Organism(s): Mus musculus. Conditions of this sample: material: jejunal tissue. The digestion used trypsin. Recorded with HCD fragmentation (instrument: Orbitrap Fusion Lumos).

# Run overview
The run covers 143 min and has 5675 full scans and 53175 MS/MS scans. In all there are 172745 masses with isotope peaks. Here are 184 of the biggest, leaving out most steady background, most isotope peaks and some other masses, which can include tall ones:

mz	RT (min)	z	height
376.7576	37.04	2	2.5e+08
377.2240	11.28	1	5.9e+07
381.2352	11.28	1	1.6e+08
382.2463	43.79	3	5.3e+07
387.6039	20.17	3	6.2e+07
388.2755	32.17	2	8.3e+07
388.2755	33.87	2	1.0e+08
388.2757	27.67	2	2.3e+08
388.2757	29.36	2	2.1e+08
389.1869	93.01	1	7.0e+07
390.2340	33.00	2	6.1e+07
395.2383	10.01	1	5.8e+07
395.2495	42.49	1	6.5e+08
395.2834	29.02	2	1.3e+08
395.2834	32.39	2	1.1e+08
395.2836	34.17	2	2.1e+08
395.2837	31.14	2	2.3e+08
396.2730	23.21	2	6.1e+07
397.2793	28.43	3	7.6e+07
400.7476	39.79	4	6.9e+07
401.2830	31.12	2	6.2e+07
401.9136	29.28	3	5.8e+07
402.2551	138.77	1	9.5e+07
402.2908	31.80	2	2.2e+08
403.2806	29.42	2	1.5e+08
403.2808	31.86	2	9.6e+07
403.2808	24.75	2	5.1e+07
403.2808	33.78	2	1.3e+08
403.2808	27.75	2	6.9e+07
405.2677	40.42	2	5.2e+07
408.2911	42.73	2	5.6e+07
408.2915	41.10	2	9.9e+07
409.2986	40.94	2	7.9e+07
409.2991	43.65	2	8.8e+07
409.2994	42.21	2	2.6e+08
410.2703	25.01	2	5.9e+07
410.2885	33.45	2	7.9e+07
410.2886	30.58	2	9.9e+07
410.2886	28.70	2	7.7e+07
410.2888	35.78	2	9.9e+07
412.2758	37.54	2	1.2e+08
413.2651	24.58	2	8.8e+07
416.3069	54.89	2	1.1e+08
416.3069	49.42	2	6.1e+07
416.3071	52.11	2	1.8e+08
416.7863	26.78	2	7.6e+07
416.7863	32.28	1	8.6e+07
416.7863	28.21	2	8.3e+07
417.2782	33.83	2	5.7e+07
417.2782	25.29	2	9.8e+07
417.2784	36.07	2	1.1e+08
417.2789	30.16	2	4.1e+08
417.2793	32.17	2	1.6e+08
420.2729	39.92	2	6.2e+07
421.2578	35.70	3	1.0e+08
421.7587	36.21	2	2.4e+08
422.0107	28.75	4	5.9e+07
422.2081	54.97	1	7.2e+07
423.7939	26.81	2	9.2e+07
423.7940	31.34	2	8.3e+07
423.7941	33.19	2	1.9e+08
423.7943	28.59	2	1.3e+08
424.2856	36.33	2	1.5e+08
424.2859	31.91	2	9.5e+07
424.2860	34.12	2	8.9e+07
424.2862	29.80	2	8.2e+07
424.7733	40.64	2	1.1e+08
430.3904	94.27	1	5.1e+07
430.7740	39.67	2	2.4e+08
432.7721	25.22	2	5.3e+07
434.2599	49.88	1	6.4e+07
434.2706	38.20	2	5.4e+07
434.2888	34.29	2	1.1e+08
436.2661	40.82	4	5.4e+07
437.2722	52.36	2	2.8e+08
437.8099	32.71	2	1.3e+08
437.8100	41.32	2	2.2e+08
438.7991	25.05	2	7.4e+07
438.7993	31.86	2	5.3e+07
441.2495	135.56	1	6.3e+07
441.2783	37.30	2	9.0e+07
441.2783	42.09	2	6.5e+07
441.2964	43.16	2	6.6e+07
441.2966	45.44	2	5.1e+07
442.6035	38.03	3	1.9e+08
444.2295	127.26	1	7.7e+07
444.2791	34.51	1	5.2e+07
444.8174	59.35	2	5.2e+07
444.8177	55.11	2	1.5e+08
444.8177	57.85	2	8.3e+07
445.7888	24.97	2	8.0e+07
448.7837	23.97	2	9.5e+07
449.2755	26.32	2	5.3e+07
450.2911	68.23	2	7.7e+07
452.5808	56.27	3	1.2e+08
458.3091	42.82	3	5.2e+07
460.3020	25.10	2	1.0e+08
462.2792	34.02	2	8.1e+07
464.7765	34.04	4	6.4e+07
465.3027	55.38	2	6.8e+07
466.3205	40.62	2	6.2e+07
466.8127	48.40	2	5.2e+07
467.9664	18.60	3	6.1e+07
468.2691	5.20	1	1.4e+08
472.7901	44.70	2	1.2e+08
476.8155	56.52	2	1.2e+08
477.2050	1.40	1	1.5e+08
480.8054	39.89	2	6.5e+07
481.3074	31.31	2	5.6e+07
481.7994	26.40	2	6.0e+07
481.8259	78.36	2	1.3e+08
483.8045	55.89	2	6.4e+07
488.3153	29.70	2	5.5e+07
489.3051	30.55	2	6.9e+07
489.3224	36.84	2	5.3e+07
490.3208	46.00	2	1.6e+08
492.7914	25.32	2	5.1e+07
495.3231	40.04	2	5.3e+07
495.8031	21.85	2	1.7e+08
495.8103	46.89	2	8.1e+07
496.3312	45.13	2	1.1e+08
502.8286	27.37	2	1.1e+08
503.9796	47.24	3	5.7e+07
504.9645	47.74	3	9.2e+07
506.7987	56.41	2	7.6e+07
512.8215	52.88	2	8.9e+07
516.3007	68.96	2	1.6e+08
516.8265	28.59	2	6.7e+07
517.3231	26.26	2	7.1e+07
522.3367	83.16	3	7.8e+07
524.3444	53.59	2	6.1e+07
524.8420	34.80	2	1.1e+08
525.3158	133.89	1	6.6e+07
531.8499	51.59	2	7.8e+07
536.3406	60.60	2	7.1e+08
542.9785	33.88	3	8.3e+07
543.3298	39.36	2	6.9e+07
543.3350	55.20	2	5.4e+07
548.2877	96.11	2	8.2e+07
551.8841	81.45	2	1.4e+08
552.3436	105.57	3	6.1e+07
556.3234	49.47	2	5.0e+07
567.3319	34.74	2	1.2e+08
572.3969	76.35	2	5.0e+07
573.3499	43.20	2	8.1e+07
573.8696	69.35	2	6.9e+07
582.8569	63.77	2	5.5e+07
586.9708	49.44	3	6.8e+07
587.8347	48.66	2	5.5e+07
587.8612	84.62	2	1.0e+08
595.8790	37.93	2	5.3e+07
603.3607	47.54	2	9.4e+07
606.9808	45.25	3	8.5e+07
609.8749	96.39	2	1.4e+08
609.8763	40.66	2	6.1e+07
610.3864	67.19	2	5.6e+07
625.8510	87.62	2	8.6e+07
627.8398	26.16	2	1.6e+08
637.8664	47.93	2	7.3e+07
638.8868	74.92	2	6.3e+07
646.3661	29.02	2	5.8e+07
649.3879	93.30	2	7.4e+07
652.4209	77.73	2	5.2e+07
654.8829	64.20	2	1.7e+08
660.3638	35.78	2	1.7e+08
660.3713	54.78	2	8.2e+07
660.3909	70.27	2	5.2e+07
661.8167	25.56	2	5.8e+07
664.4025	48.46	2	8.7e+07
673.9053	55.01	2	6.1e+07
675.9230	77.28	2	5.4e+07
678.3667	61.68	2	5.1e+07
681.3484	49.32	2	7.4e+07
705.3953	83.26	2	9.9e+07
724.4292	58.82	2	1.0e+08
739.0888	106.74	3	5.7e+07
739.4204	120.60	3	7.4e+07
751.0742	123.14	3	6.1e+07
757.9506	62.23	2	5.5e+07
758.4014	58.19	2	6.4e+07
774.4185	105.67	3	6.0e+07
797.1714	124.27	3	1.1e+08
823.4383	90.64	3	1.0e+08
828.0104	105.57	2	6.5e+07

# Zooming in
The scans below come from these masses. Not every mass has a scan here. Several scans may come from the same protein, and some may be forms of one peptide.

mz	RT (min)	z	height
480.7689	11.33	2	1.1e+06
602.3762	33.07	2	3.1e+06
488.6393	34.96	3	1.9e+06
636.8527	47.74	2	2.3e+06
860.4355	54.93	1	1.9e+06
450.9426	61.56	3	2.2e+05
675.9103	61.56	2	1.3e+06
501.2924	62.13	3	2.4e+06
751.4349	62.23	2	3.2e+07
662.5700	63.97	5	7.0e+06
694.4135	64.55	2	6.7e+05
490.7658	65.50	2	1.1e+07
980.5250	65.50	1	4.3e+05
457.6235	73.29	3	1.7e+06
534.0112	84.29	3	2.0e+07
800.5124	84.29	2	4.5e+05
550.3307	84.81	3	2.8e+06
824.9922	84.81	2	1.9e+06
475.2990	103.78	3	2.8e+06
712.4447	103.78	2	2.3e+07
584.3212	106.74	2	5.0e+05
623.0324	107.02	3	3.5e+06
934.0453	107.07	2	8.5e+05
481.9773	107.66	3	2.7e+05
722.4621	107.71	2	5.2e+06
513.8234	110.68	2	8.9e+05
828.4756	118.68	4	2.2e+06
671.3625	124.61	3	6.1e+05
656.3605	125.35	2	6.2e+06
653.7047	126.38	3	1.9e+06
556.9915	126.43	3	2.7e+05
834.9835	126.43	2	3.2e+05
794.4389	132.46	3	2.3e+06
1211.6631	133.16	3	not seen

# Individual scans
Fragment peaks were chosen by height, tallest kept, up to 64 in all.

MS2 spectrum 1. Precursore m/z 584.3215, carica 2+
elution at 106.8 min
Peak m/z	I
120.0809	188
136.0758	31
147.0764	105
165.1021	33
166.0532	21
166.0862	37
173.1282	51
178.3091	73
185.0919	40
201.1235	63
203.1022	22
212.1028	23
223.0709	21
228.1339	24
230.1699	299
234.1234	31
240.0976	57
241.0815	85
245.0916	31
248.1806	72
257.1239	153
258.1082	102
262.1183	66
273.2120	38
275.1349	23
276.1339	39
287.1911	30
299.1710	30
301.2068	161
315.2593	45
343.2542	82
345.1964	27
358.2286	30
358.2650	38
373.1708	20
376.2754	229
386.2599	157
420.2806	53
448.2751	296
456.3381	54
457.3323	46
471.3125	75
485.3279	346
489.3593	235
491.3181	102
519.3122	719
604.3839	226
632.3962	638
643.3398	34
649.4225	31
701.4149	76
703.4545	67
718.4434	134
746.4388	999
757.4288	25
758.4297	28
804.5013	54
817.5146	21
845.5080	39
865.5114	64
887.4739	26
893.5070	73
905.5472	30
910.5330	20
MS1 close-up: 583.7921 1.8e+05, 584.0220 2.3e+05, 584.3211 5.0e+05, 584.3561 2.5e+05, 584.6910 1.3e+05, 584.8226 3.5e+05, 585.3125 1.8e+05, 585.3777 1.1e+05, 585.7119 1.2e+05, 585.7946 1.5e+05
Potential peptides:
  [+229.1629]-AFALNFQQ (prob. 99%)
Protein: Microsomal triglyceride transfer protein large subunit (Mttp, O08601)
Fragment ions:
y1 +Q	147.08
y2 +Q	275.13
b1 +[+229.1629]-A	301.21
b2 +F	448.28
b3 +A	519.31
b4 +L	632.40
b5 +N	746.44
b6 +F	893.51
y2-18	257.12
y2-17	258.11
a1	273.21
a2	420.28
a3	491.32
a5	718.44
a6	865.51
int(LN)	228.13
int(NF-28)	234.12
int(NF)	262.12
int(FQ)	276.13
int(ALN)	299.17
F immonium	120.08
cleaved tag	230.17

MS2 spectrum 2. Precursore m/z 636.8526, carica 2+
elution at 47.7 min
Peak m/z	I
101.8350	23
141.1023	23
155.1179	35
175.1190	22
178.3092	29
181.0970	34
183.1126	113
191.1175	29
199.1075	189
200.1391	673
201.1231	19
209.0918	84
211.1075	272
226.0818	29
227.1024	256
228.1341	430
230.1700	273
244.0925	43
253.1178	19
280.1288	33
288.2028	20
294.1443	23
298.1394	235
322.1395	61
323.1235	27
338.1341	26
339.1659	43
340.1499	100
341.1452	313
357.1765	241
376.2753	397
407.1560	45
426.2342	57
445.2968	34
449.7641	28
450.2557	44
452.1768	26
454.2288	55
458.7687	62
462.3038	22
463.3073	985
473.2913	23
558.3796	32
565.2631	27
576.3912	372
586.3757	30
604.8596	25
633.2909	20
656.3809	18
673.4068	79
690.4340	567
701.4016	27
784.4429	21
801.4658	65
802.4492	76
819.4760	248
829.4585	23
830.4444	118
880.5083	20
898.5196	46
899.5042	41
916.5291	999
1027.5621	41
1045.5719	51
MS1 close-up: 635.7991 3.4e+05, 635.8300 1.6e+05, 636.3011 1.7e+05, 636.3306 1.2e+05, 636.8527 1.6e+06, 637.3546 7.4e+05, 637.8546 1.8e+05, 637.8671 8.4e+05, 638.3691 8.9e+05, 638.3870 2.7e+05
Potential peptides:
  NLEPENLSK[+229.1629] (prob. 99%)
Protein: Microsomal triglyceride transfer protein large subunit (Mttp, O08601)
Fragment ions:
y1 +K[+229.1629]	376.28
y2 +S	463.31
y3 +L	576.39
y4 +N	690.43
y5 +E	819.48
y6 +P	916.53
y6(2+)	458.77
y7 +E	1045.57
b2 +NL	228.13
b3 +E	357.18
b4 +P	454.23
y2-18	445.30
y3-18	558.38
y4-17	673.41
y5-18	801.47
y5-17	802.45
y6-18	898.52
y6-17	899.50
y6-18(2+)	449.76
y6-17(2+)	450.26
y7-18	1027.56
b2-17	211.11
b3-18	339.17
b3-17	340.15
b5-18	565.26
a2	200.14
a4	426.23
int(LS-18)	183.11
int(EP-28)	199.11
int(LS)	201.12
int(EP-18)	209.09
int(EN-18)	226.08
int(EP)	227.10
int(EN)	244.09
int(PEN)	341.15
cleaved tag	230.17

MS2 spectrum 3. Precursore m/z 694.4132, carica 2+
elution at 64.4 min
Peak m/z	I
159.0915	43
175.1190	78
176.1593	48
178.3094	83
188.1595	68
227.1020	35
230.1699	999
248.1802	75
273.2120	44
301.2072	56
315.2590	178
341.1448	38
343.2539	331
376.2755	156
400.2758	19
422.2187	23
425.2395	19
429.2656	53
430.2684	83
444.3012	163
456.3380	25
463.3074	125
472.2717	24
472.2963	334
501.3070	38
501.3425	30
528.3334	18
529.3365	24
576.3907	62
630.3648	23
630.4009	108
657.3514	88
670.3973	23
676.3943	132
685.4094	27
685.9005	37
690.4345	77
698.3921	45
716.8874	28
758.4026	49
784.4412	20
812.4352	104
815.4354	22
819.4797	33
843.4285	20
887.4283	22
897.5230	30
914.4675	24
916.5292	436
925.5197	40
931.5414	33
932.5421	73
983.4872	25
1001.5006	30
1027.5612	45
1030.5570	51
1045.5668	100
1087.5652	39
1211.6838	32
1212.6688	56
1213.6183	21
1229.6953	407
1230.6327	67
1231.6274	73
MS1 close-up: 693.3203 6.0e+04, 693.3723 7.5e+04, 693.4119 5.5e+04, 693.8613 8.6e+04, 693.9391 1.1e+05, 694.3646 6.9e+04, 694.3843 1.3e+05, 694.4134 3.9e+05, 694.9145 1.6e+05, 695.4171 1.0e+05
Relative to scan 2, the neutral mass is about 115.12 Da heavier. Shared peaks include that scan's y1, y2, y3, y4, y5, y6 and y7. Shifted by that mass: that scan's b2 to 343.25 (b1 here), b3 to 472.30 (b2 here).
Potential peptides:
  [+229.1629]-LEPENLSK[+229.1629] (prob. 99%)
Protein: Microsomal triglyceride transfer protein large subunit (Mttp, O08601)
Fragment ions:
y1 +K[+229.1629]	376.28
y2 +S	463.31
y3 +L	576.39
y4 +N	690.43
y5 +E	819.48
y6 +P	916.53
y7 +E	1045.57
b1 +[+229.1629]-L	343.25
b2 +E	472.30
b4 +PE	698.39
b5 +N	812.44
b6 +L	925.52
y7-18	1027.56
a1	315.26
a2	444.30
a4	670.40
a5	784.44
a6	897.52
p-18(2+)	685.41
p-17(2+)	685.90
int(EP)	227.10
int(PEN)	341.14
cleaved tag	230.17

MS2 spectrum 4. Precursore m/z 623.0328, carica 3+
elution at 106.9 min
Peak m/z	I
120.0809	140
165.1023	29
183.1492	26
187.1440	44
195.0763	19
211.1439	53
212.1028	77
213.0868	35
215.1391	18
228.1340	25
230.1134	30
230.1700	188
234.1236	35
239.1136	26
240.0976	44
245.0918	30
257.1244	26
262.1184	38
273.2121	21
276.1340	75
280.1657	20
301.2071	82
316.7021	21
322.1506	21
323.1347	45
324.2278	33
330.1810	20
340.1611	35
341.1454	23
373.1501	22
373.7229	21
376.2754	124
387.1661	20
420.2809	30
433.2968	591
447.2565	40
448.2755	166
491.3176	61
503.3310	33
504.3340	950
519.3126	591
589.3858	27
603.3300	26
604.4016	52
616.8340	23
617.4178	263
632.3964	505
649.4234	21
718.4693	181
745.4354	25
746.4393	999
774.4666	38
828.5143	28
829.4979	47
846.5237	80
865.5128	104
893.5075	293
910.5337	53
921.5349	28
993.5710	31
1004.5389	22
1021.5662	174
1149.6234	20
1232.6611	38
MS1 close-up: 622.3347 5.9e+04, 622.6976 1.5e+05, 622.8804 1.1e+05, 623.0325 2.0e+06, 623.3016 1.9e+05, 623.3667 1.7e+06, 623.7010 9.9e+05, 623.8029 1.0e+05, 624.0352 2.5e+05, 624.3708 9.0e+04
Relative to scan 1, this peptide measures about 699.45 Da heavier. Shared peaks include that scan's b1, b2, b3, b4, b5 and b6. Moved by the same mass: scan 1's y1 to 846.52 (y6 here).
Potential peptides:
  [+229.1629]-AFALNFQQTIAGK[+229.1629] (prob. 99%)
Protein: Microsomal triglyceride transfer protein large subunit (Mttp, O08601)
Fragment ions:
y1 +K[+229.1629]	376.28
y2 +G	433.30
y3 +A	504.33
y4 +I	617.42
y5 +T	718.47
y6 +Q	846.52
b1 +[+229.1629]-A	301.21
b2 +F	448.28
b3 +A	519.31
b4 +L	632.40
b5 +N	746.44
b6 +F	893.51
b7 +Q	1021.57
b8 +Q	1149.62
y6-18	828.51
y6-17	829.50
b7-17	1004.54
b9-18	1232.66
a1	273.21
a2	420.28
a3	491.32
a4	604.40
a6	865.51
a7	993.57
int(TI-28)	187.14
int(QT-18)	212.10
int(TI)	215.14
int(LN)	228.13
int(QT)	230.11
int(NF-28)	234.12
int(QQ)	257.12
int(NF)	262.12
int(FQ)	276.13
F immonium	120.08
cleaved tag	230.17

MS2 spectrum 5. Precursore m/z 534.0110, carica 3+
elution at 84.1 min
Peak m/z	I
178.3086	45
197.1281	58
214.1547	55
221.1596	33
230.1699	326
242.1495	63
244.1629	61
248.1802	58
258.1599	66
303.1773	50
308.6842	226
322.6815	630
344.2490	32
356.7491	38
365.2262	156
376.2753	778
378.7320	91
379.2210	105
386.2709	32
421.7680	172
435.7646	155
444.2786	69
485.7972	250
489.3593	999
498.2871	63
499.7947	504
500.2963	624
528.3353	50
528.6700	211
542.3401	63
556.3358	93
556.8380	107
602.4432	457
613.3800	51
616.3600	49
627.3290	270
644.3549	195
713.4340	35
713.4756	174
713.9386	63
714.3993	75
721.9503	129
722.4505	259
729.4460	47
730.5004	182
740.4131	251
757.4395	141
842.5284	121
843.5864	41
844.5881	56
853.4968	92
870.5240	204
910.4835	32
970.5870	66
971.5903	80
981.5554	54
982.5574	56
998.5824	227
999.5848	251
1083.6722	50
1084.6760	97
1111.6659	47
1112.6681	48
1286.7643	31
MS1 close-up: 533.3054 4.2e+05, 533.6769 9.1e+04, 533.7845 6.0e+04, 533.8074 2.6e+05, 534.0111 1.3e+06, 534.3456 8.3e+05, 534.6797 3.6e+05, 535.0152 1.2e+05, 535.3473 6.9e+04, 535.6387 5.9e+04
Potential peptides:
  [+229.1629]-REEILQILK[+229.1629] (prob. 99%)
Protein: Microsomal triglyceride transfer protein large subunit (Mttp, O08601)
Fragment ions:
y1 +K[+229.1629]	376.28
y2 +L	489.36
y3 +I	602.44
y4 +Q	730.50
y5 +L	843.59
b1 +[+229.1629]-R	386.27
b2(2+) +E	258.16
b3 +E	644.35
b3(2+)	322.68
b4 +I	757.44
b4(2+)	379.22
b5 +L	870.52
b5(2+)	435.76
b6 +Q	998.58
b6(2+)	499.79
b7 +I	1111.67
b7(2+)	556.34
y4-17	713.48
b2-17	498.29
b3-17	627.33
b4-17	740.41
b5-17	853.50
b6-17	981.56
a3	616.36
a4	729.45
a5	842.53
a6	970.59
a7	1083.67
p-17(3+)	528.34
int(LQ-28)	214.15
int(LQ)	242.15
cleaved tag	230.17
b6(2+) iso1	500.30
b7(2+) iso1	556.84
a6 iso1	971.59
b6-17 iso1	982.56
b6 iso1	999.58
b7 iso1	1112.67

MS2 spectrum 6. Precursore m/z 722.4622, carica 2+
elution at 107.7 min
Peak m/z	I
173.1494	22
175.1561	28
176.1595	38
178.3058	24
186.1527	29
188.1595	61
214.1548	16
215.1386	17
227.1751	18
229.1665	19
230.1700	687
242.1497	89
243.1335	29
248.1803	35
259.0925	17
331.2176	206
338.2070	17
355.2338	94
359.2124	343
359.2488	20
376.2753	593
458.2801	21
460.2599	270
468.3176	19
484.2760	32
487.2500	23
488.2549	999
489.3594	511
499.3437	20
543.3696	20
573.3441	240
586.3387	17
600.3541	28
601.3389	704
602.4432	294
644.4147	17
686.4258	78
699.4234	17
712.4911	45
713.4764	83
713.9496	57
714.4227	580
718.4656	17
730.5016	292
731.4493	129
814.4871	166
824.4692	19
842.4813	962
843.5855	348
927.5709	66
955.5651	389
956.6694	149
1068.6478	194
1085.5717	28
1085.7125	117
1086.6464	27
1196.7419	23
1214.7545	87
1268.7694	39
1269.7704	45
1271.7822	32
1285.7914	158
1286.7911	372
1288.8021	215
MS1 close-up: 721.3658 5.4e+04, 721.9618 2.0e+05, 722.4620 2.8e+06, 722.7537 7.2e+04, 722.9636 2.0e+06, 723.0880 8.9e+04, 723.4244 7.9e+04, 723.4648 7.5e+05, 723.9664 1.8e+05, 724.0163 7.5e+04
Compared with scan 5, the neutral mass is about 156.10 Da lighter. The peaks in common include scan 5's y1, y2, y3, y4 and y5. Moved by the same mass: that scan's b3 to 488.25 (b2 here), b4 to 601.34 (b3 here), b5 to 714.42 (b4 here), b6 to 842.48 (b5 here), b7 to 955.57 (b6 here).
Potential peptides:
  [+229.1629]-EEILQILK[+229.1629] (prob. 99%)
Protein: Microsomal triglyceride transfer protein large subunit (Mttp, O08601)
Fragment ions:
y1 +K[+229.1629]	376.28
y2 +L	489.36
y3 +I	602.44
y4 +Q	730.50
y5 +L	843.59
y6 +I	956.67
y7 +E	1085.71
b1 +[+229.1629]-E	359.21
b2 +E	488.25
b3 +I	601.34
b4 +L	714.42
b5 +Q	842.48
b6 +I	955.57
b7 +L	1068.65
y1-17	359.25
y4-18	712.49
y4-17	713.48
b5-18	824.47
a1	331.22
a2	460.26
a3	573.34
a4	686.43
a5	814.49
a6	927.57
p-17(2+)	713.95
int(LQ-28)	214.15
int(EI-28)	215.14
int(IL)	227.18
int(LQ)	242.15
int(EI)	243.13
int(ILQ)	355.23
int(ILQI)	468.32
int(EILQ)	484.28
cleaved tag	230.17

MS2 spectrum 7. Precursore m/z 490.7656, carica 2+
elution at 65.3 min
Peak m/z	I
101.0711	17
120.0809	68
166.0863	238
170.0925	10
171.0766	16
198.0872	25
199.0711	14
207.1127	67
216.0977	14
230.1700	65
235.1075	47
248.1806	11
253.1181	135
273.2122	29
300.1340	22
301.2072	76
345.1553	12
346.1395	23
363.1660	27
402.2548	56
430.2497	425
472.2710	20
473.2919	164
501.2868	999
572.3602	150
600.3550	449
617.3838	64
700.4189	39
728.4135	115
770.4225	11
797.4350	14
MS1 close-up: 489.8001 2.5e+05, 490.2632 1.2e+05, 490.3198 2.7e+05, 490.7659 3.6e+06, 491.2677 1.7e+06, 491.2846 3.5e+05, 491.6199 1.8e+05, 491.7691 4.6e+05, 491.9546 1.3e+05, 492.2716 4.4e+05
Potential peptides:
  [+229.1629]-AEAVQSF (prob. 99%)
Protein: Microsomal triglyceride transfer protein large subunit (Mttp, O08601)
Fragment ions:
y1 +F	166.09
y2 +S	253.12
b1 +[+229.1629]-A	301.21
b2 +E	430.25
b3 +A	501.29
b4 +V	600.36
b5 +Q	728.41
y2-18	235.11
y3-18	363.17
b6-18	797.44
a1	273.21
a2	402.25
a3	473.29
a4	572.36
a5	700.42
int(QS-18)	198.09
int(QS)	216.10
Q immonium	101.07
F immonium	120.08
cleaved tag	230.17

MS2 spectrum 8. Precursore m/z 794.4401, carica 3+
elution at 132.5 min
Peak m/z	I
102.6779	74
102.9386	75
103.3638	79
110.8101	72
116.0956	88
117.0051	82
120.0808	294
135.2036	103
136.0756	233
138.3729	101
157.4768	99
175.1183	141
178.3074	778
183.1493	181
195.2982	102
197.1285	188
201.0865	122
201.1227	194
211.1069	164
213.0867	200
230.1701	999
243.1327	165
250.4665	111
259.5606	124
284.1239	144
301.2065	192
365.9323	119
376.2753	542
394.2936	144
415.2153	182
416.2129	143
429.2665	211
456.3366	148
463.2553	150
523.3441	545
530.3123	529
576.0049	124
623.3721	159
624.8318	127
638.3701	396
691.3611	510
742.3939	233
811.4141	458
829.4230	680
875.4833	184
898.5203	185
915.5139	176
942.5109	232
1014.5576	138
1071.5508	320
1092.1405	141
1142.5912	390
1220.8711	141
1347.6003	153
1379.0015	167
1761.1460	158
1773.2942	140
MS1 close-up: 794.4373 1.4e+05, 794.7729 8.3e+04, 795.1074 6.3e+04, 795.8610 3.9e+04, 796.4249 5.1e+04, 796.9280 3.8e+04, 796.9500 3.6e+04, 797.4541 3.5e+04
Potential peptides:
  [+229.1629]-AQTPDSLEAILDFLDFK[+229.1629] (prob. 99%)
Protein: Microsomal triglyceride transfer protein large subunit (Mttp, O08601)
Fragment ions:
y1 +K[+229.1629]	376.28
y2 +F	523.34
y3 +D	638.37
y5 +FL	898.52
b1 +[+229.1629]-A	301.21
b2 +Q	429.27
b3 +T	530.31
b5 +PD	742.39
b6 +S	829.42
b7 +L	942.51
b8 +E	1071.55
b9 +A	1142.59
b6-18	811.41
F immonium	120.08
cleaved tag	230.17

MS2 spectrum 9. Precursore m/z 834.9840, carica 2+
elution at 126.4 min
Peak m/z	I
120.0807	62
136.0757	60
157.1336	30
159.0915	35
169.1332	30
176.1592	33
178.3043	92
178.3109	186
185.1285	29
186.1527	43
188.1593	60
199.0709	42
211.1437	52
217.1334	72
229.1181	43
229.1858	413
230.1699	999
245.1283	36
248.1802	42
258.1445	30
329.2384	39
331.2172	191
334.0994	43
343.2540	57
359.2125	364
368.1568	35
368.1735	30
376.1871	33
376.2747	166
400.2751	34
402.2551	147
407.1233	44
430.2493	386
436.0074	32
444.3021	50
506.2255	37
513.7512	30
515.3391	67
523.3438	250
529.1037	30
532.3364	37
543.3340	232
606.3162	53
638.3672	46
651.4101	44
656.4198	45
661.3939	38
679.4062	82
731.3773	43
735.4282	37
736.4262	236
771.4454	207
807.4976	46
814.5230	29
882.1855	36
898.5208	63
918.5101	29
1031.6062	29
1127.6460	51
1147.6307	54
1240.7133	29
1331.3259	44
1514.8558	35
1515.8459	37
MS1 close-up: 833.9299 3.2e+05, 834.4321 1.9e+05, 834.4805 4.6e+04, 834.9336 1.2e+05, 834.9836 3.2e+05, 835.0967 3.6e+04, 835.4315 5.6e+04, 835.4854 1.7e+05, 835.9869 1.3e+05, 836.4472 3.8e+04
Against scan 8, this peptide measures about 712.35 Da lighter. Recurring here: that scan's y1, y2, y3 and y5. Shifted by that mass: that scan's b8 to 359.21 (b1 here), b9 to 430.25 (b2 here).
Potential peptides:
  [+229.1629]-EAILDFLDFK[+229.1629] (prob. 99%)
Protein: Microsomal triglyceride transfer protein large subunit (Mttp, O08601)
Fragment ions:
y1 +K[+229.1629]	376.27
y2 +F	523.34
y3 +D	638.37
y5 +FL	898.52
b1 +[+229.1629]-E	359.21
b2 +A	430.25
b3 +I	543.33
b4 +L	656.42
b5 +D	771.45
b6 +F	918.51
b7 +L	1031.61
a1	331.22
a2	402.26
a3	515.34
int(LDF)	376.19
F immonium	120.08
cleaved tag	230.17

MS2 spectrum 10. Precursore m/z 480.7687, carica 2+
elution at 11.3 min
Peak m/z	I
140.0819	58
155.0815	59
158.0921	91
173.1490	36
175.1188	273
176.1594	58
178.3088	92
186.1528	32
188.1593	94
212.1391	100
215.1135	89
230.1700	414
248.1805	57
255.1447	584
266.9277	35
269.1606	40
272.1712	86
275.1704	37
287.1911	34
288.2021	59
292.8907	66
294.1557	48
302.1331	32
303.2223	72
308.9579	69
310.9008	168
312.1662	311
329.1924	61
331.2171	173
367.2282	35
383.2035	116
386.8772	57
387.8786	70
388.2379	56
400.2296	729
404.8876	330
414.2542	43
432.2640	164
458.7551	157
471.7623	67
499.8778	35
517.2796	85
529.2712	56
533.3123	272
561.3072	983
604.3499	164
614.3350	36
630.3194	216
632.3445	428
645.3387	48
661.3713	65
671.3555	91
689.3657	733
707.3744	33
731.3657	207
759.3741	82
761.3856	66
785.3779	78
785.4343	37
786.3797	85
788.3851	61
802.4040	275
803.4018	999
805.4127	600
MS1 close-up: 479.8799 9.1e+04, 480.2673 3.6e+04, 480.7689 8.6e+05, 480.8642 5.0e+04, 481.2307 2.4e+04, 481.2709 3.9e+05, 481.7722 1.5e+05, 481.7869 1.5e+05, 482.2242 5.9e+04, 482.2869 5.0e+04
Potential peptides:
  [+229.1629]-TTEAGPR (prob. 99%)
Protein: Microsomal triglyceride transfer protein large subunit (Mttp, O08601) (or a close relative)
Fragment ions:
y1 +R	175.12
y2 +P	272.17
y3 +G	329.19
y4 +A	400.23
y5 +E	529.27
y6 +T	630.32
b1 +[+229.1629]-T	331.22
b2 +T	432.26
b3 +E	561.31
b4 +A	632.34
b5 +G	689.37
y1-17	158.09
y2-17	255.14
y3-17	312.17
y4-17	383.20
b2-18	414.25
b4-18	614.34
b5-18	671.36
a1	303.22
a3	533.31
a4	604.35
a5	661.37
p-18(2+)	471.76
int(GP)	155.08
int(TEA)	302.13
cleaved tag	230.17

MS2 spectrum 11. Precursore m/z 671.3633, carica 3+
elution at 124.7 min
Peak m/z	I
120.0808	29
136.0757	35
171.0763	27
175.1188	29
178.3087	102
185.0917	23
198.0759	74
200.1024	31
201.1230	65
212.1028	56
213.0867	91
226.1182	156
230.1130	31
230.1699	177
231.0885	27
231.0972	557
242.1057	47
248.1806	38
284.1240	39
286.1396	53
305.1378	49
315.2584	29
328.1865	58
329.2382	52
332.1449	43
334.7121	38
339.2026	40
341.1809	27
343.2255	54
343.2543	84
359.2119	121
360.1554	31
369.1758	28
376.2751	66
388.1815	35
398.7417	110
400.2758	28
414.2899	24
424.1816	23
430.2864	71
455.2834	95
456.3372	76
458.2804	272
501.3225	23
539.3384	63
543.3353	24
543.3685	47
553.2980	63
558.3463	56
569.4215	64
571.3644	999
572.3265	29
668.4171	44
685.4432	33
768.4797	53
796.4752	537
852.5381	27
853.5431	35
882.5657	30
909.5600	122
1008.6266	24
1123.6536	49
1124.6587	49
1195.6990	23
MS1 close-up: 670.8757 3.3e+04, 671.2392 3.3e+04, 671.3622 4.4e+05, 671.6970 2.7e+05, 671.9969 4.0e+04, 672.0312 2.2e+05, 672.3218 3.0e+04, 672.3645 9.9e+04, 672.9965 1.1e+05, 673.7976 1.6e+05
Potential peptides:
  [+229.1629]-EVLPQLVDAVTSAQTPD (prob. 99%)
Protein: Microsomal triglyceride transfer protein large subunit (Mttp, O08601)
Fragment ions:
y2 +PD	231.10
y3 +T	332.14
b1 +[+229.1629]-E	359.21
b2 +V	458.28
b3 +L	571.36
b4 +P	668.42
b5 +Q	796.48
b6 +L	909.56
b7 +V	1008.63
b8 +D	1123.65
y2-18	213.09
a2	430.29
a3	543.37
a5	768.48
int(AQ)	200.10
int(VT)	201.12
int(QT-18)	212.10
int(PQ)	226.12
int(QT)	230.11
int(VDA)	286.14
int(LVD)	328.19
int(LPQ)	339.20
int(TSAQ)	388.18
int(PQLVD)	553.30
cleaved tag	230.17
b8 iso1	1124.66

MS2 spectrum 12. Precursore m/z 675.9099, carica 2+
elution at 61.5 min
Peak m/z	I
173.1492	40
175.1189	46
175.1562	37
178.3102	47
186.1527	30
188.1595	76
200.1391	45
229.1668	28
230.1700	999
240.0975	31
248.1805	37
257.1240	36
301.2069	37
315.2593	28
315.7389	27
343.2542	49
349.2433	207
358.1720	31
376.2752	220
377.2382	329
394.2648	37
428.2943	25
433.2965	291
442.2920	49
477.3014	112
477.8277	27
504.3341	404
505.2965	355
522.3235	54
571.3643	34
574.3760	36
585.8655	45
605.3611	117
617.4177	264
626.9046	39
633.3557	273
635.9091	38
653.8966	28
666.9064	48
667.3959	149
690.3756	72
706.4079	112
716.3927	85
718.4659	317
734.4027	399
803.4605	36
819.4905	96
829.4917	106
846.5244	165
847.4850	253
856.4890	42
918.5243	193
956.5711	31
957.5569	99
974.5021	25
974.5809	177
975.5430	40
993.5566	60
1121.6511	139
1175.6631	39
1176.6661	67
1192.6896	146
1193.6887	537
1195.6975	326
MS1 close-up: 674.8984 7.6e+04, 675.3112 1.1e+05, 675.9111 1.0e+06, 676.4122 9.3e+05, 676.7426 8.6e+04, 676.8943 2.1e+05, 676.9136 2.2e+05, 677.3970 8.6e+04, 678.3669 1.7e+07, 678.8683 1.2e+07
Against scan 4, this peptide measures about 516.27 Da lighter. Shared peaks include scan 4's y1, y2, y3, y4, y5 and y6. Shifted by that mass: that scan's b6 to 377.24 (b1 here), b7 to 505.30 (b2 here), b8 to 633.36 (b3 here).
Potential peptides:
  [+229.1629]-FQQTIAGK[+229.1629] (prob. 99%)
Protein: Microsomal triglyceride transfer protein large subunit (Mttp, O08601)
Fragment ions:
y1 +K[+229.1629]	376.28
y2 +G	433.30
y3 +A	504.33
y4 +I	617.42
y5 +T	718.47
y6 +Q	846.52
y7 +Q	974.58
b1 +[+229.1629]-F	377.24
b2 +Q	505.30
b3 +Q	633.36
b4 +T	734.40
b5 +I	847.49
b6 +A	918.52
b7 +G	975.54
y7-18	956.57
y7-17	957.56
b4-18	716.39
a1	349.24
a2	477.30
a3	605.36
a4	706.41
a5	819.49
p-18(2+)	666.91
p-17(2+)	667.40
int(QQ)	257.12
int(QQT)	358.17
cleaved tag	230.17

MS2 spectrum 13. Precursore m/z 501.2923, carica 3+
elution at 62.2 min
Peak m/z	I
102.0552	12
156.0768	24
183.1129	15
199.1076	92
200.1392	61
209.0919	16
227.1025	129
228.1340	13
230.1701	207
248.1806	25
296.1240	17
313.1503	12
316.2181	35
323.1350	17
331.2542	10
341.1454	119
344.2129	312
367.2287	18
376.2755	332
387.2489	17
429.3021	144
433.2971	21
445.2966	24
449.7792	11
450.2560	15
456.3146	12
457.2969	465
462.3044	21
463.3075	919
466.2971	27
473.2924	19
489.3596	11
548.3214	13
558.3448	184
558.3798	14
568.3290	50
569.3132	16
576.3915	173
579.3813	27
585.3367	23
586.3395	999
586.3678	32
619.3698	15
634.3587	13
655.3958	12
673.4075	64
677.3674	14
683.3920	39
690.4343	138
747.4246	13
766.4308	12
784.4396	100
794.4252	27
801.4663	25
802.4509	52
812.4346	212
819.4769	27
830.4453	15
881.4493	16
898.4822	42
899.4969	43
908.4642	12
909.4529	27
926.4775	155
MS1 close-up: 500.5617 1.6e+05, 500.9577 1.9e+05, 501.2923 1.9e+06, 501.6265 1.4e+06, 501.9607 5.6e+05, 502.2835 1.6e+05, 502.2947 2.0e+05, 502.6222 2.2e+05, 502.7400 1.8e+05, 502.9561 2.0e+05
Against scan 2, this peptide measures about 229.16 Da heavier. The peaks in common include that scan's y1, y2, y3, y4 and y5. Shifted by that mass: scan 2's b2 to 457.30, b3 to 586.34, b4 to 683.39.
Potential peptides:
  [+229.1629]-NLEPENLSK[+229.1629] (prob. 99%)
Protein: Microsomal triglyceride transfer protein large subunit (Mttp, O08601)
Fragment ions:
y1 +K[+229.1629]	376.28
y2 +S	463.31
y3 +L	576.39
y4 +N	690.43
y5 +E	819.48
b1 +[+229.1629]-N	344.21
b2 +L	457.30
b3 +E	586.34
b4 +P	683.39
b5 +E	812.43
b6 +N	926.48
y2-18	445.30
y3-18	558.38
y4-17	673.41
y5-18	801.47
y5-17	802.45
y6-17	899.50
y6-17(2+)	450.26
b3-18	568.33
b3-17	569.31
b5-18	794.43
b6-18	908.46
b6-17	909.45
a1	316.22
a2	429.30
a3	558.34
a4	655.40
a5	784.44
a6	898.48
int(EP-28)	199.11
int(NL-28)	200.14
int(EP-18)	209.09
int(EP)	227.10
int(NL)	228.13
int(PEN-18)	323.14
int(PEN)	341.15
E immonium	102.06
cleaved tag	230.17

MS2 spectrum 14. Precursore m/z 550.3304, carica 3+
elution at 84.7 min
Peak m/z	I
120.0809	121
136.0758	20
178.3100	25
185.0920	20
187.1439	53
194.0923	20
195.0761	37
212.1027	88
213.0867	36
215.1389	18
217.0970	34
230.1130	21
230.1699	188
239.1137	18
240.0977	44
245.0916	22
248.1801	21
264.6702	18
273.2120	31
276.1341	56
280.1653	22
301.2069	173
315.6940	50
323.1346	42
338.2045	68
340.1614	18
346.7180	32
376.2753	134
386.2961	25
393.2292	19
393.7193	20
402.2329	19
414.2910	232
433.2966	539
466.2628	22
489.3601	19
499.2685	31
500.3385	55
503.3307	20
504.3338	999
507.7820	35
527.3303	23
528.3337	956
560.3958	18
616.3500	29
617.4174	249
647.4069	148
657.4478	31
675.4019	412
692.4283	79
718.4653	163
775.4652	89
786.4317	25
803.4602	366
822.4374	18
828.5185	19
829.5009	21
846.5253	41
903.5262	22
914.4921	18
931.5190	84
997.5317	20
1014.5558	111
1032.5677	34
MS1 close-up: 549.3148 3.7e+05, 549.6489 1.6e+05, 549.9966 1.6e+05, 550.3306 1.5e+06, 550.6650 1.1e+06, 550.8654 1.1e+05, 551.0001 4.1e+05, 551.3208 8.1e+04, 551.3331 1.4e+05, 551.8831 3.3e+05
Against scan 4, this peptide measures about 218.11 Da lighter. Recurring here: that scan's b1, y1, y2, y3, y4, y5 and y6. Moved by the same mass: scan 4's b4 to 414.29 (b2 here), b5 to 528.33 (b3 here), b6 to 675.40 (b4 here), b7 to 803.46 (b5 here), b8 to 931.52 (b6 here).
Potential peptides:
  [+229.1629]-ALNFQQTIAGK[+229.1629] (prob. 99%)
Protein: Microsomal triglyceride transfer protein large subunit (Mttp, O08601)
Fragment ions:
y1 +K[+229.1629]	376.28
y2 +G	433.30
y3 +A	504.33
y4 +I	617.42
y5 +T	718.47
y6 +Q	846.53
b1 +[+229.1629]-A	301.21
b2 +L	414.29
b3 +N	528.33
b4 +F	675.40
b5 +Q	803.46
b6 +Q	931.52
b7 +T	1032.57
y6-18	828.52
y6-17	829.50
b5-17	786.43
b6-17	914.49
b7-18	1014.56
a1	273.21
a2	386.30
a3	500.34
a4	647.41
a5	775.47
a6	903.53
int(TI-28)	187.14
int(QT-18)	212.10
int(TI)	215.14
int(QT)	230.11
int(FQ)	276.13
F immonium	120.08
cleaved tag	230.17

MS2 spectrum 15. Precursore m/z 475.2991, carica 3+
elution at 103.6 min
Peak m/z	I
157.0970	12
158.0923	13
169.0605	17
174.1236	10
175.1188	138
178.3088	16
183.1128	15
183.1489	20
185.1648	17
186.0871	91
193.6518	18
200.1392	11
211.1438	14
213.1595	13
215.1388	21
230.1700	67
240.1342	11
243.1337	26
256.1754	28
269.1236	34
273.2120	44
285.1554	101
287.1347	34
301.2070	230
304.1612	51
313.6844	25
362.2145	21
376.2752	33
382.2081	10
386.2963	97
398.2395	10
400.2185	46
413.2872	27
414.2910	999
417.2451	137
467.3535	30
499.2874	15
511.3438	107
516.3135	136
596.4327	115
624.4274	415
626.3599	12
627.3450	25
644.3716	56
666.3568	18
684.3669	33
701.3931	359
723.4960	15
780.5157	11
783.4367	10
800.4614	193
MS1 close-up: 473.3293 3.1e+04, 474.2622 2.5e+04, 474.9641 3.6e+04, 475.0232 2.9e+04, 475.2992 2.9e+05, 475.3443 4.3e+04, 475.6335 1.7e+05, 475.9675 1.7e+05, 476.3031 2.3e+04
Potential peptides:
  [+229.1629]-AIPIVGQVLER (prob. 99%)
Protein: Microsomal triglyceride transfer protein large subunit (Mttp, O08601)
Fragment ions:
y1 +R	175.12
y2 +E	304.16
y3 +L	417.25
y4 +V	516.31
y5 +Q	644.37
y6 +G	701.39
y7 +V	800.46
b1 +[+229.1629]-A	301.21
b2 +I	414.29
b3 +P	511.34
b4 +I	624.43
b5 +V	723.50
b6 +G	780.52
y1-17	158.09
y2-17	287.13
y3-17	400.22
y4-17	499.29
y5-18	626.36
y5-17	627.35
y5-18(2+)	313.68
y6-17	684.37
y7-17	783.44
a1	273.21
a2	386.30
a4	596.43
int(VG)	157.10
int(IP-28)	183.15
int(IV-28)	185.16
int(GQ)	186.09
int(IP)	211.14
int(IV)	213.16
int(LE-28)	215.14
int(LE)	243.13
int(VGQ)	285.16
int(IVGQ)	398.24
cleaved tag	230.17

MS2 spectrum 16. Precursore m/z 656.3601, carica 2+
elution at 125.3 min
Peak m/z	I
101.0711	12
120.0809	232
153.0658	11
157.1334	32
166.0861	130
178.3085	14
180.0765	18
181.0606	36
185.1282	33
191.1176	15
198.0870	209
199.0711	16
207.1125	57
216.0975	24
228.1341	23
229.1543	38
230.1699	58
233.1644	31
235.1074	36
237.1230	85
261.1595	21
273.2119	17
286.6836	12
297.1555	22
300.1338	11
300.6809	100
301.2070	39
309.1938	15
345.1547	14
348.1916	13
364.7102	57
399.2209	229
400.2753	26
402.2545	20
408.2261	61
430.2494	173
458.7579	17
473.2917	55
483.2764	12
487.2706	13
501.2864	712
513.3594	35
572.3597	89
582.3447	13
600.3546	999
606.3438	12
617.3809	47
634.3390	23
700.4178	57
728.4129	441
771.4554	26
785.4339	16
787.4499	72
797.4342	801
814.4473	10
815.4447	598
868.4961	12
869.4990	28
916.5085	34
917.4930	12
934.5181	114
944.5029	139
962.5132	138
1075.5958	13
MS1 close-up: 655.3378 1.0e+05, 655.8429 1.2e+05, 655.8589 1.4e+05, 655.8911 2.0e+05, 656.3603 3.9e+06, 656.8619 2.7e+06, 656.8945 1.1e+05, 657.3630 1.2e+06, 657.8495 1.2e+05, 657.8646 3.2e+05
Against scan 7, this peptide measures about 331.19 Da heavier. Recurring here: scan 7's b1, b2, b3, b4, b5 and y1.
Potential peptides:
  [+229.1629]-AEAVQSFLAF (prob. 99%)
Protein: Microsomal triglyceride transfer protein large subunit (Mttp, O08601)
Fragment ions:
y1 +F	166.09
y2 +A	237.12
b1 +[+229.1629]-A	301.21
b2 +E	430.25
b3 +A	501.29
b4 +V	600.35
b5 +Q	728.41
b6 +S	815.44
b7 +F	962.51
b8 +L	1075.60
b3-18	483.28
b4-18	582.34
b6-18	797.43
b7-18	944.50
a1	273.21
a2	402.25
a3	473.29
a4	572.36
a5	700.42
a6	787.45
a7	934.52
int(LA-28)	157.13
int(LA)	185.13
int(QS-18)	198.09
int(SF-28)	207.11
int(QS)	216.10
int(VQ)	228.13
int(FL-28)	233.16
int(SF)	235.11
int(FL)	261.16
int(SFL)	348.19
Q immonium	101.07
F immonium	120.08
cleaved tag	230.17

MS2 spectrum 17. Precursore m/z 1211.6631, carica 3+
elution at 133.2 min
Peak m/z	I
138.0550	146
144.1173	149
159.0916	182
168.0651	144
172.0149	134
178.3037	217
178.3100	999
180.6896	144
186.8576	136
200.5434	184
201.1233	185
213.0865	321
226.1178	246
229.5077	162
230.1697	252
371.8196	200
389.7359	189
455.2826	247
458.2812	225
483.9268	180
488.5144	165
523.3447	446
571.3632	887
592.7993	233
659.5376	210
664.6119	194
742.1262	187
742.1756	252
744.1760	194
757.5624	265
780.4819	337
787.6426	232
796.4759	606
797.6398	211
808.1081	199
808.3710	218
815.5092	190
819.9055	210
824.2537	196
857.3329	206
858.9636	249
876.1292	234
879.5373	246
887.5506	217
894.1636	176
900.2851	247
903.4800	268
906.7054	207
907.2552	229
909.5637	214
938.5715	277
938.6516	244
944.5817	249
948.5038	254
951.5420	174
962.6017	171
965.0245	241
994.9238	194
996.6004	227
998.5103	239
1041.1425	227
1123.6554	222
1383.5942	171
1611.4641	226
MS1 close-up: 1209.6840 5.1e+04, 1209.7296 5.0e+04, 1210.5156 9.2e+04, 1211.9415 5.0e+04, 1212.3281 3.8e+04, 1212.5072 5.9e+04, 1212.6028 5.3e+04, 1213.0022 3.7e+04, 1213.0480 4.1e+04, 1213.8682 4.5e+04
Compared with scan 11, this peptide measures about 1620.90 Da heavier. Shared peaks include that scan's b2, b3, b5, b6 and b8.
Potential peptides:
  [+229.1629]-EVLPQLVDAVTSAQTPDSLEAILDFLDFK[+229.1629] (prob. 60%)
Protein: Microsomal triglyceride transfer protein large subunit (Mttp, O08601), if the peptide is right
Fragment ions:
y2 +FK[+229.1629]	523.34
b2 +[+229.1629]-EV	458.28
b3 +L	571.36
b5 +PQ	796.48
b6 +L	909.56
b8 +VD	1123.66
cleaved tag	230.17

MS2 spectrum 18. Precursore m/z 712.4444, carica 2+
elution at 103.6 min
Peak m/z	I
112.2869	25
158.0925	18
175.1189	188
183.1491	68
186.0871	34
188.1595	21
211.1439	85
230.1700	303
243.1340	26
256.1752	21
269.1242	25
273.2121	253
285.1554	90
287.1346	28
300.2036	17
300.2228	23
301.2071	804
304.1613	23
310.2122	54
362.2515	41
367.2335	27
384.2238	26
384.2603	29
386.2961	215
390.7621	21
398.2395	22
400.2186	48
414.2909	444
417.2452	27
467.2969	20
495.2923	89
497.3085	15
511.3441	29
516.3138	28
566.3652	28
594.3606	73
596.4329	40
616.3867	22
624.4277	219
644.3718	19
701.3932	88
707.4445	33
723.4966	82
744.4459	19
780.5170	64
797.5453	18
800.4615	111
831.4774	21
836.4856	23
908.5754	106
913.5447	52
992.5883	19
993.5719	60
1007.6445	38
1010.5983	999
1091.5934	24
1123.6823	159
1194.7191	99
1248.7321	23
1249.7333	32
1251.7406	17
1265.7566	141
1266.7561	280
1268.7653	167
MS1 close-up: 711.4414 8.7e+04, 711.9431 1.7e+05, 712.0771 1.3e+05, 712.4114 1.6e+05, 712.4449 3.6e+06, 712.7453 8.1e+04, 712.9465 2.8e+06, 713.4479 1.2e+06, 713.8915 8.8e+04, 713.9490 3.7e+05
Same neutral mass as scan 15, at another charge and at about the same time. The peaks in common include that scan's b6, y1, y2, y3, y4, y5, y6 and y7.
Potential peptides:
  [+229.1629]-AIPIVGQVLER (prob. 99%)
Protein: Microsomal triglyceride transfer protein large subunit (Mttp, O08601)
Fragment ions:
y1 +R	175.12
y2 +E	304.16
y3 +L	417.25
y4 +V	516.31
y5 +Q	644.37
y6 +G	701.39
y7 +V	800.46
y8 +I	913.54
y9 +P	1010.60
y10 +I	1123.68
b1 +[+229.1629]-A	301.21
b2 +I	414.29
b3 +P	511.34
b4 +I	624.43
b5 +V	723.50
b6 +G	780.52
b7 +Q	908.58
b8 +V	1007.64
y1-17	158.09
y2-17	287.13
y3-17	400.22
y9-18	992.59
y9-17	993.57
a1	273.21
a2	386.30
a4	596.43
int(IP-28)	183.15
int(GQ)	186.09
int(IP)	211.14
int(LE)	243.13
int(VGQ)	285.16
int(PIV)	310.21
int(PIVG)	367.23
int(VGQV)	384.22
int(IVGQ)	398.24
int(PIVGQ)	495.29
int(PIVGQV)	594.36
cleaved tag	230.17
Probably co-isolated: [+229.1629]-ISSVQSIVPALEIANAHR, 3+, precursor 712.08. Ions: b4 616.39, b5 744.45, b6 831.48, y10 1091.59

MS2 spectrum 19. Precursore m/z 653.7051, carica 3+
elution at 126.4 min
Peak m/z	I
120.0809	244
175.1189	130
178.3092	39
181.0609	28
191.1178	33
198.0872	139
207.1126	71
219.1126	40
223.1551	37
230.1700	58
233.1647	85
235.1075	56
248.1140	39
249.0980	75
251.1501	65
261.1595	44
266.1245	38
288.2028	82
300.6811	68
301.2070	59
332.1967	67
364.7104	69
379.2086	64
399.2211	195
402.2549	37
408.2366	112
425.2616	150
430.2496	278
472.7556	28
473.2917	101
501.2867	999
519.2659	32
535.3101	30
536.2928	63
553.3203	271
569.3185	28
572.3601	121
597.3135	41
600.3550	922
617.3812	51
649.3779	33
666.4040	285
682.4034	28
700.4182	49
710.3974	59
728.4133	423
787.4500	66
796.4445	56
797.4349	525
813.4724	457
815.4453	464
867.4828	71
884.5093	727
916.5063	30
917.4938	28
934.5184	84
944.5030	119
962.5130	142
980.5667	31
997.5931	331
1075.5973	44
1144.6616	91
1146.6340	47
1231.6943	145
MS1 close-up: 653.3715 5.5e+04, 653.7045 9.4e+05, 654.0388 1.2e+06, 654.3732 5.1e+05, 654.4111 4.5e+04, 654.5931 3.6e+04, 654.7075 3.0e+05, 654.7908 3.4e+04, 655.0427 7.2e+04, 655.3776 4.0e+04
Against scan 16, this peptide measures about 647.39 Da heavier. The peaks in common include that scan's b1, b2, b3, b4, b5, b6, b7 and b8. Moved by the same mass: that scan's y1 to 813.47 (y6 here), y2 to 884.51 (y7 here).
Potential peptides:
  [+229.1629]-AEAVQSFLAFIQHLR (prob. 99%)
Protein: Microsomal triglyceride transfer protein large subunit (Mttp, O08601)
Fragment ions:
y1 +R	175.12
y2 +L	288.20
y3 +H	425.26
y4 +Q	553.32
y5 +I	666.40
y6 +F	813.47
y7 +A	884.51
y8 +L	997.59
y9 +F	1144.66
y10 +S	1231.69
b1 +[+229.1629]-A	301.21
b2 +E	430.25
b3 +A	501.29
b4 +V	600.36
b5 +Q	728.41
b6 +S	815.45
b7 +F	962.51
b8 +L	1075.60
b9 +A	1146.63
y3-17	408.24
y4-18	535.31
y4-17	536.29
y5-17	649.38
y6-17	796.44
y7-17	867.48
y8-17	980.57
b5-18	710.40
b6-18	797.43
b7-18	944.50
a2	402.25
a3	473.29
a4	572.36
a5	700.42
a6	787.45
a7	934.52
int(AF-28)	191.12
int(SF-28)	207.11
int(AF)	219.11
int(HL-28)	223.16
int(FL-28)	233.16
int(SF)	235.11
int(HL)	251.15
int(FL)	261.16
int(QH)	266.12
int(FLA)	332.20
int(IQH)	379.21
F immonium	120.08
cleaved tag	230.17

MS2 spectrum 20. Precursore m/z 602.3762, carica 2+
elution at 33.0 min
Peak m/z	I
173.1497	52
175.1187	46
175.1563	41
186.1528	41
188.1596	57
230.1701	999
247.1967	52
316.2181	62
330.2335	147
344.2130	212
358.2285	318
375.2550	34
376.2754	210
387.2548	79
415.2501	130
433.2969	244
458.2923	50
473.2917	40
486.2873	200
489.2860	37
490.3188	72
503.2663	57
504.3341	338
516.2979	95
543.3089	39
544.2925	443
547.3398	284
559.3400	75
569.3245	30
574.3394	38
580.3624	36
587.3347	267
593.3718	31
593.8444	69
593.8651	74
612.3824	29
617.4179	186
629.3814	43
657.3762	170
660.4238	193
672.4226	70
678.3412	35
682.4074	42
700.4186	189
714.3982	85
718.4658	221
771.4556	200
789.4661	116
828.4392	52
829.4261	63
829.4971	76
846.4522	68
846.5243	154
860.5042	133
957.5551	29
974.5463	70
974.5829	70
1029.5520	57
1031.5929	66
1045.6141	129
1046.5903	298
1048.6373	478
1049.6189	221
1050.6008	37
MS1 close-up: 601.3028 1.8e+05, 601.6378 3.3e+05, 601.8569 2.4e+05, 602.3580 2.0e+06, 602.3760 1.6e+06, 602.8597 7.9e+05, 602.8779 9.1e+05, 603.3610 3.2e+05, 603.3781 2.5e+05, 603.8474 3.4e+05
Against scan 12, the neutral mass is about 147.07 Da lighter. The peaks in common include that scan's y1, y2, y3, y4, y5 and y6. Shifted by that mass: scan 12's b2 to 358.23 (b1 here), b3 to 486.29 (b2 here), b4 to 587.33 (b3 here), b5 to 700.42 (b4 here), b6 to 771.46 (b5 here).
Potential peptides:
  [+229.1629]-QQTIAGK[+229.1629] (prob. 99%)
Protein: Microsomal triglyceride transfer protein large subunit (Mttp, O08601)
Fragment ions:
y1 +K[+229.1629]	376.28
y2 +G	433.30
y3 +A	504.33
y4 +I	617.42
y5 +T	718.47
y6 +Q	846.52
b1 +[+229.1629]-Q	358.23
b2 +Q	486.29
b3 +T	587.33
b4 +I	700.42
b5 +A	771.46
y6-17	829.50
y6-17(2+)	415.25
b3-18	569.32
b4-18	682.41
a1	330.23
a2	458.29
a3	559.34
a4	672.42
p-18(2+)	593.37
p-17(2+)	593.87
cleaved tag	230.17

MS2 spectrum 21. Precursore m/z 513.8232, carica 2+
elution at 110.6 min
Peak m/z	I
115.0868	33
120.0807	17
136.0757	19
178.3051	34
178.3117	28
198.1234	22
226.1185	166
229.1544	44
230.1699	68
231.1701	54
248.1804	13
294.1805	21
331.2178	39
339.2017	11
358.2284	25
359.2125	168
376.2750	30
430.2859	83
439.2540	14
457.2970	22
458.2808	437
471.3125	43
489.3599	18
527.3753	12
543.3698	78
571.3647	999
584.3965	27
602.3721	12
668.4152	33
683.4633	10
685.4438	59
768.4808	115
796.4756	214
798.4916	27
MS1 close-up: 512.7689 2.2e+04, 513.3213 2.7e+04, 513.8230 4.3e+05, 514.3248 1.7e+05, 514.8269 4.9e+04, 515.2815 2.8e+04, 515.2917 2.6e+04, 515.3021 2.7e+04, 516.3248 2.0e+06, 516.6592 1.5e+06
Against scan 11, this peptide measures about 985.44 Da lighter. Shared peaks include scan 11's b1, b2, b3, b4 and b5.
Potential peptides:
  [+229.1629]-EVLPQLV (prob. 90%)
Protein: Microsomal triglyceride transfer protein large subunit (Mttp, O08601)
Fragment ions:
y2 +LV	231.17
b1 +[+229.1629]-E	359.21
b2 +V	458.28
b3 +L	571.36
b4 +P	668.42
b5 +Q	796.48
y4-17	439.25
a1	331.22
a2	430.29
a3	543.37
a5	768.48
int(PQ-28)	198.12
int(PQ)	226.12
int(LPQ)	339.20
cleaved tag	230.17

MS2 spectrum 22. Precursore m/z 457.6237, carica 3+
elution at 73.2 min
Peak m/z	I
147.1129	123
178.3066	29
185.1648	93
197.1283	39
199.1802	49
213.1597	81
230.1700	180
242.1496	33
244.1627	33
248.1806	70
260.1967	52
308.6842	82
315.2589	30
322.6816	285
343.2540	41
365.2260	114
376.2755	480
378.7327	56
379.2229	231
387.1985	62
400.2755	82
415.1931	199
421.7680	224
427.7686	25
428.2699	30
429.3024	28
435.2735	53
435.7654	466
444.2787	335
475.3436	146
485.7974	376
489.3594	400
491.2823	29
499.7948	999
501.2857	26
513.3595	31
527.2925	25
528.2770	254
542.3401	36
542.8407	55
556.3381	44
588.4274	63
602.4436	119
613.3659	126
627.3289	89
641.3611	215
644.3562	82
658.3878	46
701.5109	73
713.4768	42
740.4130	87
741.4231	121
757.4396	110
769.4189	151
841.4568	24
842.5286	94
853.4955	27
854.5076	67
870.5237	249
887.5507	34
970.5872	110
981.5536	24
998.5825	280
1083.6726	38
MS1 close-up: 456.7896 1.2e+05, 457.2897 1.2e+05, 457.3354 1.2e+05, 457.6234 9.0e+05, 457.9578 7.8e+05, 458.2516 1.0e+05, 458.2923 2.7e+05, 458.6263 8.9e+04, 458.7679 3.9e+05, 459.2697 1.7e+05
Compared with scan 5, this peptide measures about 229.16 Da lighter. The peaks in common include that scan's y1, y2 and y3. Shifted by that mass: scan 5's b3 to 415.19, b4 to 528.28, b5 to 641.36, b6 to 769.42.
Potential peptides:
  REEILQILK[+229.1629] (prob. 99%)
Protein: Microsomal triglyceride transfer protein large subunit (Mttp, O08601)
Fragment ions:
y1 +K[+229.1629]	376.28
y2 +L	489.36
y3 +I	602.44
b3 +REE	415.19
b4 +I	528.28
b5 +L	641.36
b6 +Q	769.42
y4-17	713.48
a3	387.20
a5	613.37
a6	741.42
cleaved tag	230.17

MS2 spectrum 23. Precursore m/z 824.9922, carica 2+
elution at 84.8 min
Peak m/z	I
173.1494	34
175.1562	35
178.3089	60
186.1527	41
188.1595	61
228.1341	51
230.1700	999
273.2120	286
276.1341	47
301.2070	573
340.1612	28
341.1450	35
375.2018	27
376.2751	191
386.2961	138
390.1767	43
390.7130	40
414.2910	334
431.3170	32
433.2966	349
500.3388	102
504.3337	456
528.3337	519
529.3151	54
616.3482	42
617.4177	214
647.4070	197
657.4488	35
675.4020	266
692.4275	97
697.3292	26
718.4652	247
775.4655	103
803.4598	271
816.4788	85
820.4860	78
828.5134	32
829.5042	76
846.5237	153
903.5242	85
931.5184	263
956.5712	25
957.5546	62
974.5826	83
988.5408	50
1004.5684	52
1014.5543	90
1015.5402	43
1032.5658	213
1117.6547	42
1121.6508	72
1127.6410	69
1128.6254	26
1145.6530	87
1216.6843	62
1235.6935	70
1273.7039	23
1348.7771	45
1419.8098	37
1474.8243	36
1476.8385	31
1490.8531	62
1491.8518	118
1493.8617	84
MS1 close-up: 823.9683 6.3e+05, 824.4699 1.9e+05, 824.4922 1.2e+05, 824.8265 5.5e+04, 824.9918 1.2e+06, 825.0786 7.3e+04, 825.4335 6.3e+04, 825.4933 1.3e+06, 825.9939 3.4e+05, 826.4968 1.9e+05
Same neutral mass as scan 14, at another charge and at about the same time. Recurring here: scan 14's b6, b7, y1, y2, y3, y4, y5 and y6.
Potential peptides:
  [+229.1629]-ALNFQQTIAGK[+229.1629] (prob. 99%)
Protein: Microsomal triglyceride transfer protein large subunit (Mttp, O08601)
Fragment ions:
y1 +K[+229.1629]	376.28
y2 +G	433.30
y3 +A	504.33
y4 +I	617.42
y5 +T	718.47
y6 +Q	846.52
y7 +Q	974.58
y8 +F	1121.65
y9 +N	1235.69
y10 +L	1348.78
b1 +[+229.1629]-A	301.21
b2 +L	414.29
b3 +N	528.33
b4 +F	675.40
b5 +Q	803.46
b6 +Q	931.52
b7 +T	1032.57
b8 +I	1145.65
b9 +A	1216.68
b10 +G	1273.70
y6-18	828.51
y6-17	829.50
y7-18	956.57
y7-17	957.55
b7-18	1014.55
b7-17	1015.54
b8-18	1127.64
b8-17	1128.63
a1	273.21
a2	386.30
a3	500.34
a4	647.41
a5	775.47
a6	903.52
a7	1004.57
a8	1117.65
p-17(2+)	816.48
int(LN)	228.13
int(FQ)	276.13
int(LNF)	375.20
int(NFQ)	390.18
cleaved tag	230.17

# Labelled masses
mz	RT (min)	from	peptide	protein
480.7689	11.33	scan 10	[+229.1629]-TTEAGPR	Mttp (or a close relative)
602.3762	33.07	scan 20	[+229.1629]-QQTIAGK[+229.1629]	Mttp
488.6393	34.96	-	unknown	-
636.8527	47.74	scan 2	NLEPENLSK[+229.1629]	Mttp
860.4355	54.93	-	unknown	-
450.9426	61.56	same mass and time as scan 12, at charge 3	[+229.1629]-FQQTIAGK[+229.1629]	Mttp
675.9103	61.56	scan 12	[+229.1629]-FQQTIAGK[+229.1629]	Mttp
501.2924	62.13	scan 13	[+229.1629]-NLEPENLSK[+229.1629]	Mttp
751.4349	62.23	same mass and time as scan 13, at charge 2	[+229.1629]-NLEPENLSK[+229.1629]	Mttp
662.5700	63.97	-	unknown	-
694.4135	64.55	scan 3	[+229.1629]-LEPENLSK[+229.1629]	Mttp
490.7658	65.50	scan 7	[+229.1629]-AEAVQSF	Mttp
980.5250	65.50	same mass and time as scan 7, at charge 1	[+229.1629]-AEAVQSF	Mttp
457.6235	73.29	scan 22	REEILQILK[+229.1629]	Mttp
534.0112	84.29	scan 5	[+229.1629]-REEILQILK[+229.1629]	Mttp
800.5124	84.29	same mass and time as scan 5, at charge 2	[+229.1629]-REEILQILK[+229.1629]	Mttp
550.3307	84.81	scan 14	[+229.1629]-ALNFQQTIAGK[+229.1629]	Mttp
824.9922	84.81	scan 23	[+229.1629]-ALNFQQTIAGK[+229.1629]	Mttp
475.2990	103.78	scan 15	[+229.1629]-AIPIVGQVLER	Mttp
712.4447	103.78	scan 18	[+229.1629]-AIPIVGQVLER	Mttp
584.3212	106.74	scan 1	[+229.1629]-AFALNFQQ	Mttp
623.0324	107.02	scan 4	[+229.1629]-AFALNFQQTIAGK[+229.1629]	Mttp
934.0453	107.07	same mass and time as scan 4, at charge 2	[+229.1629]-AFALNFQQTIAGK[+229.1629]	Mttp
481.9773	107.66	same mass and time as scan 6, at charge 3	[+229.1629]-EEILQILK[+229.1629]	Mttp
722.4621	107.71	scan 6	[+229.1629]-EEILQILK[+229.1629]	Mttp
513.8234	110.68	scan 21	[+229.1629]-EVLPQLV	Mttp
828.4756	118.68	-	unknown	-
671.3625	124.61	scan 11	[+229.1629]-EVLPQLVDAVTSAQTPD	Mttp
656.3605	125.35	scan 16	[+229.1629]-AEAVQSFLAF	Mttp
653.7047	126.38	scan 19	[+229.1629]-AEAVQSFLAFIQHLR	Mttp
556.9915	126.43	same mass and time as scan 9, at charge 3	[+229.1629]-EAILDFLDFK[+229.1629]	Mttp
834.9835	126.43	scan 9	[+229.1629]-EAILDFLDFK[+229.1629]	Mttp
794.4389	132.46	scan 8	[+229.1629]-AQTPDSLEAILDFLDFK[+229.1629]	Mttp
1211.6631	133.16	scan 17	[+229.1629]-EVLPQLVDAVTSAQTPDSLEAILDFLDFK[+229.1629] (uncertain)	Mttp, if the peptide is right

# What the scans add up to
- Scans 1, 2, 3, 4, 5, 6, 7, 8, 9, 10, 11, 12, 13, 14, 15, 16, 18, 19, 20, 21, 22 and 23: 18 peptides of Microsomal triglyceride transfer protein large subunit (Mttp, O08601). These scans cover residues 237-249, 260-266, 286-296, 314-337, 341-349 and 354-382 of its 894 residues. 1 of the peptides could also come from a close relative. Scan 17 may belong here too.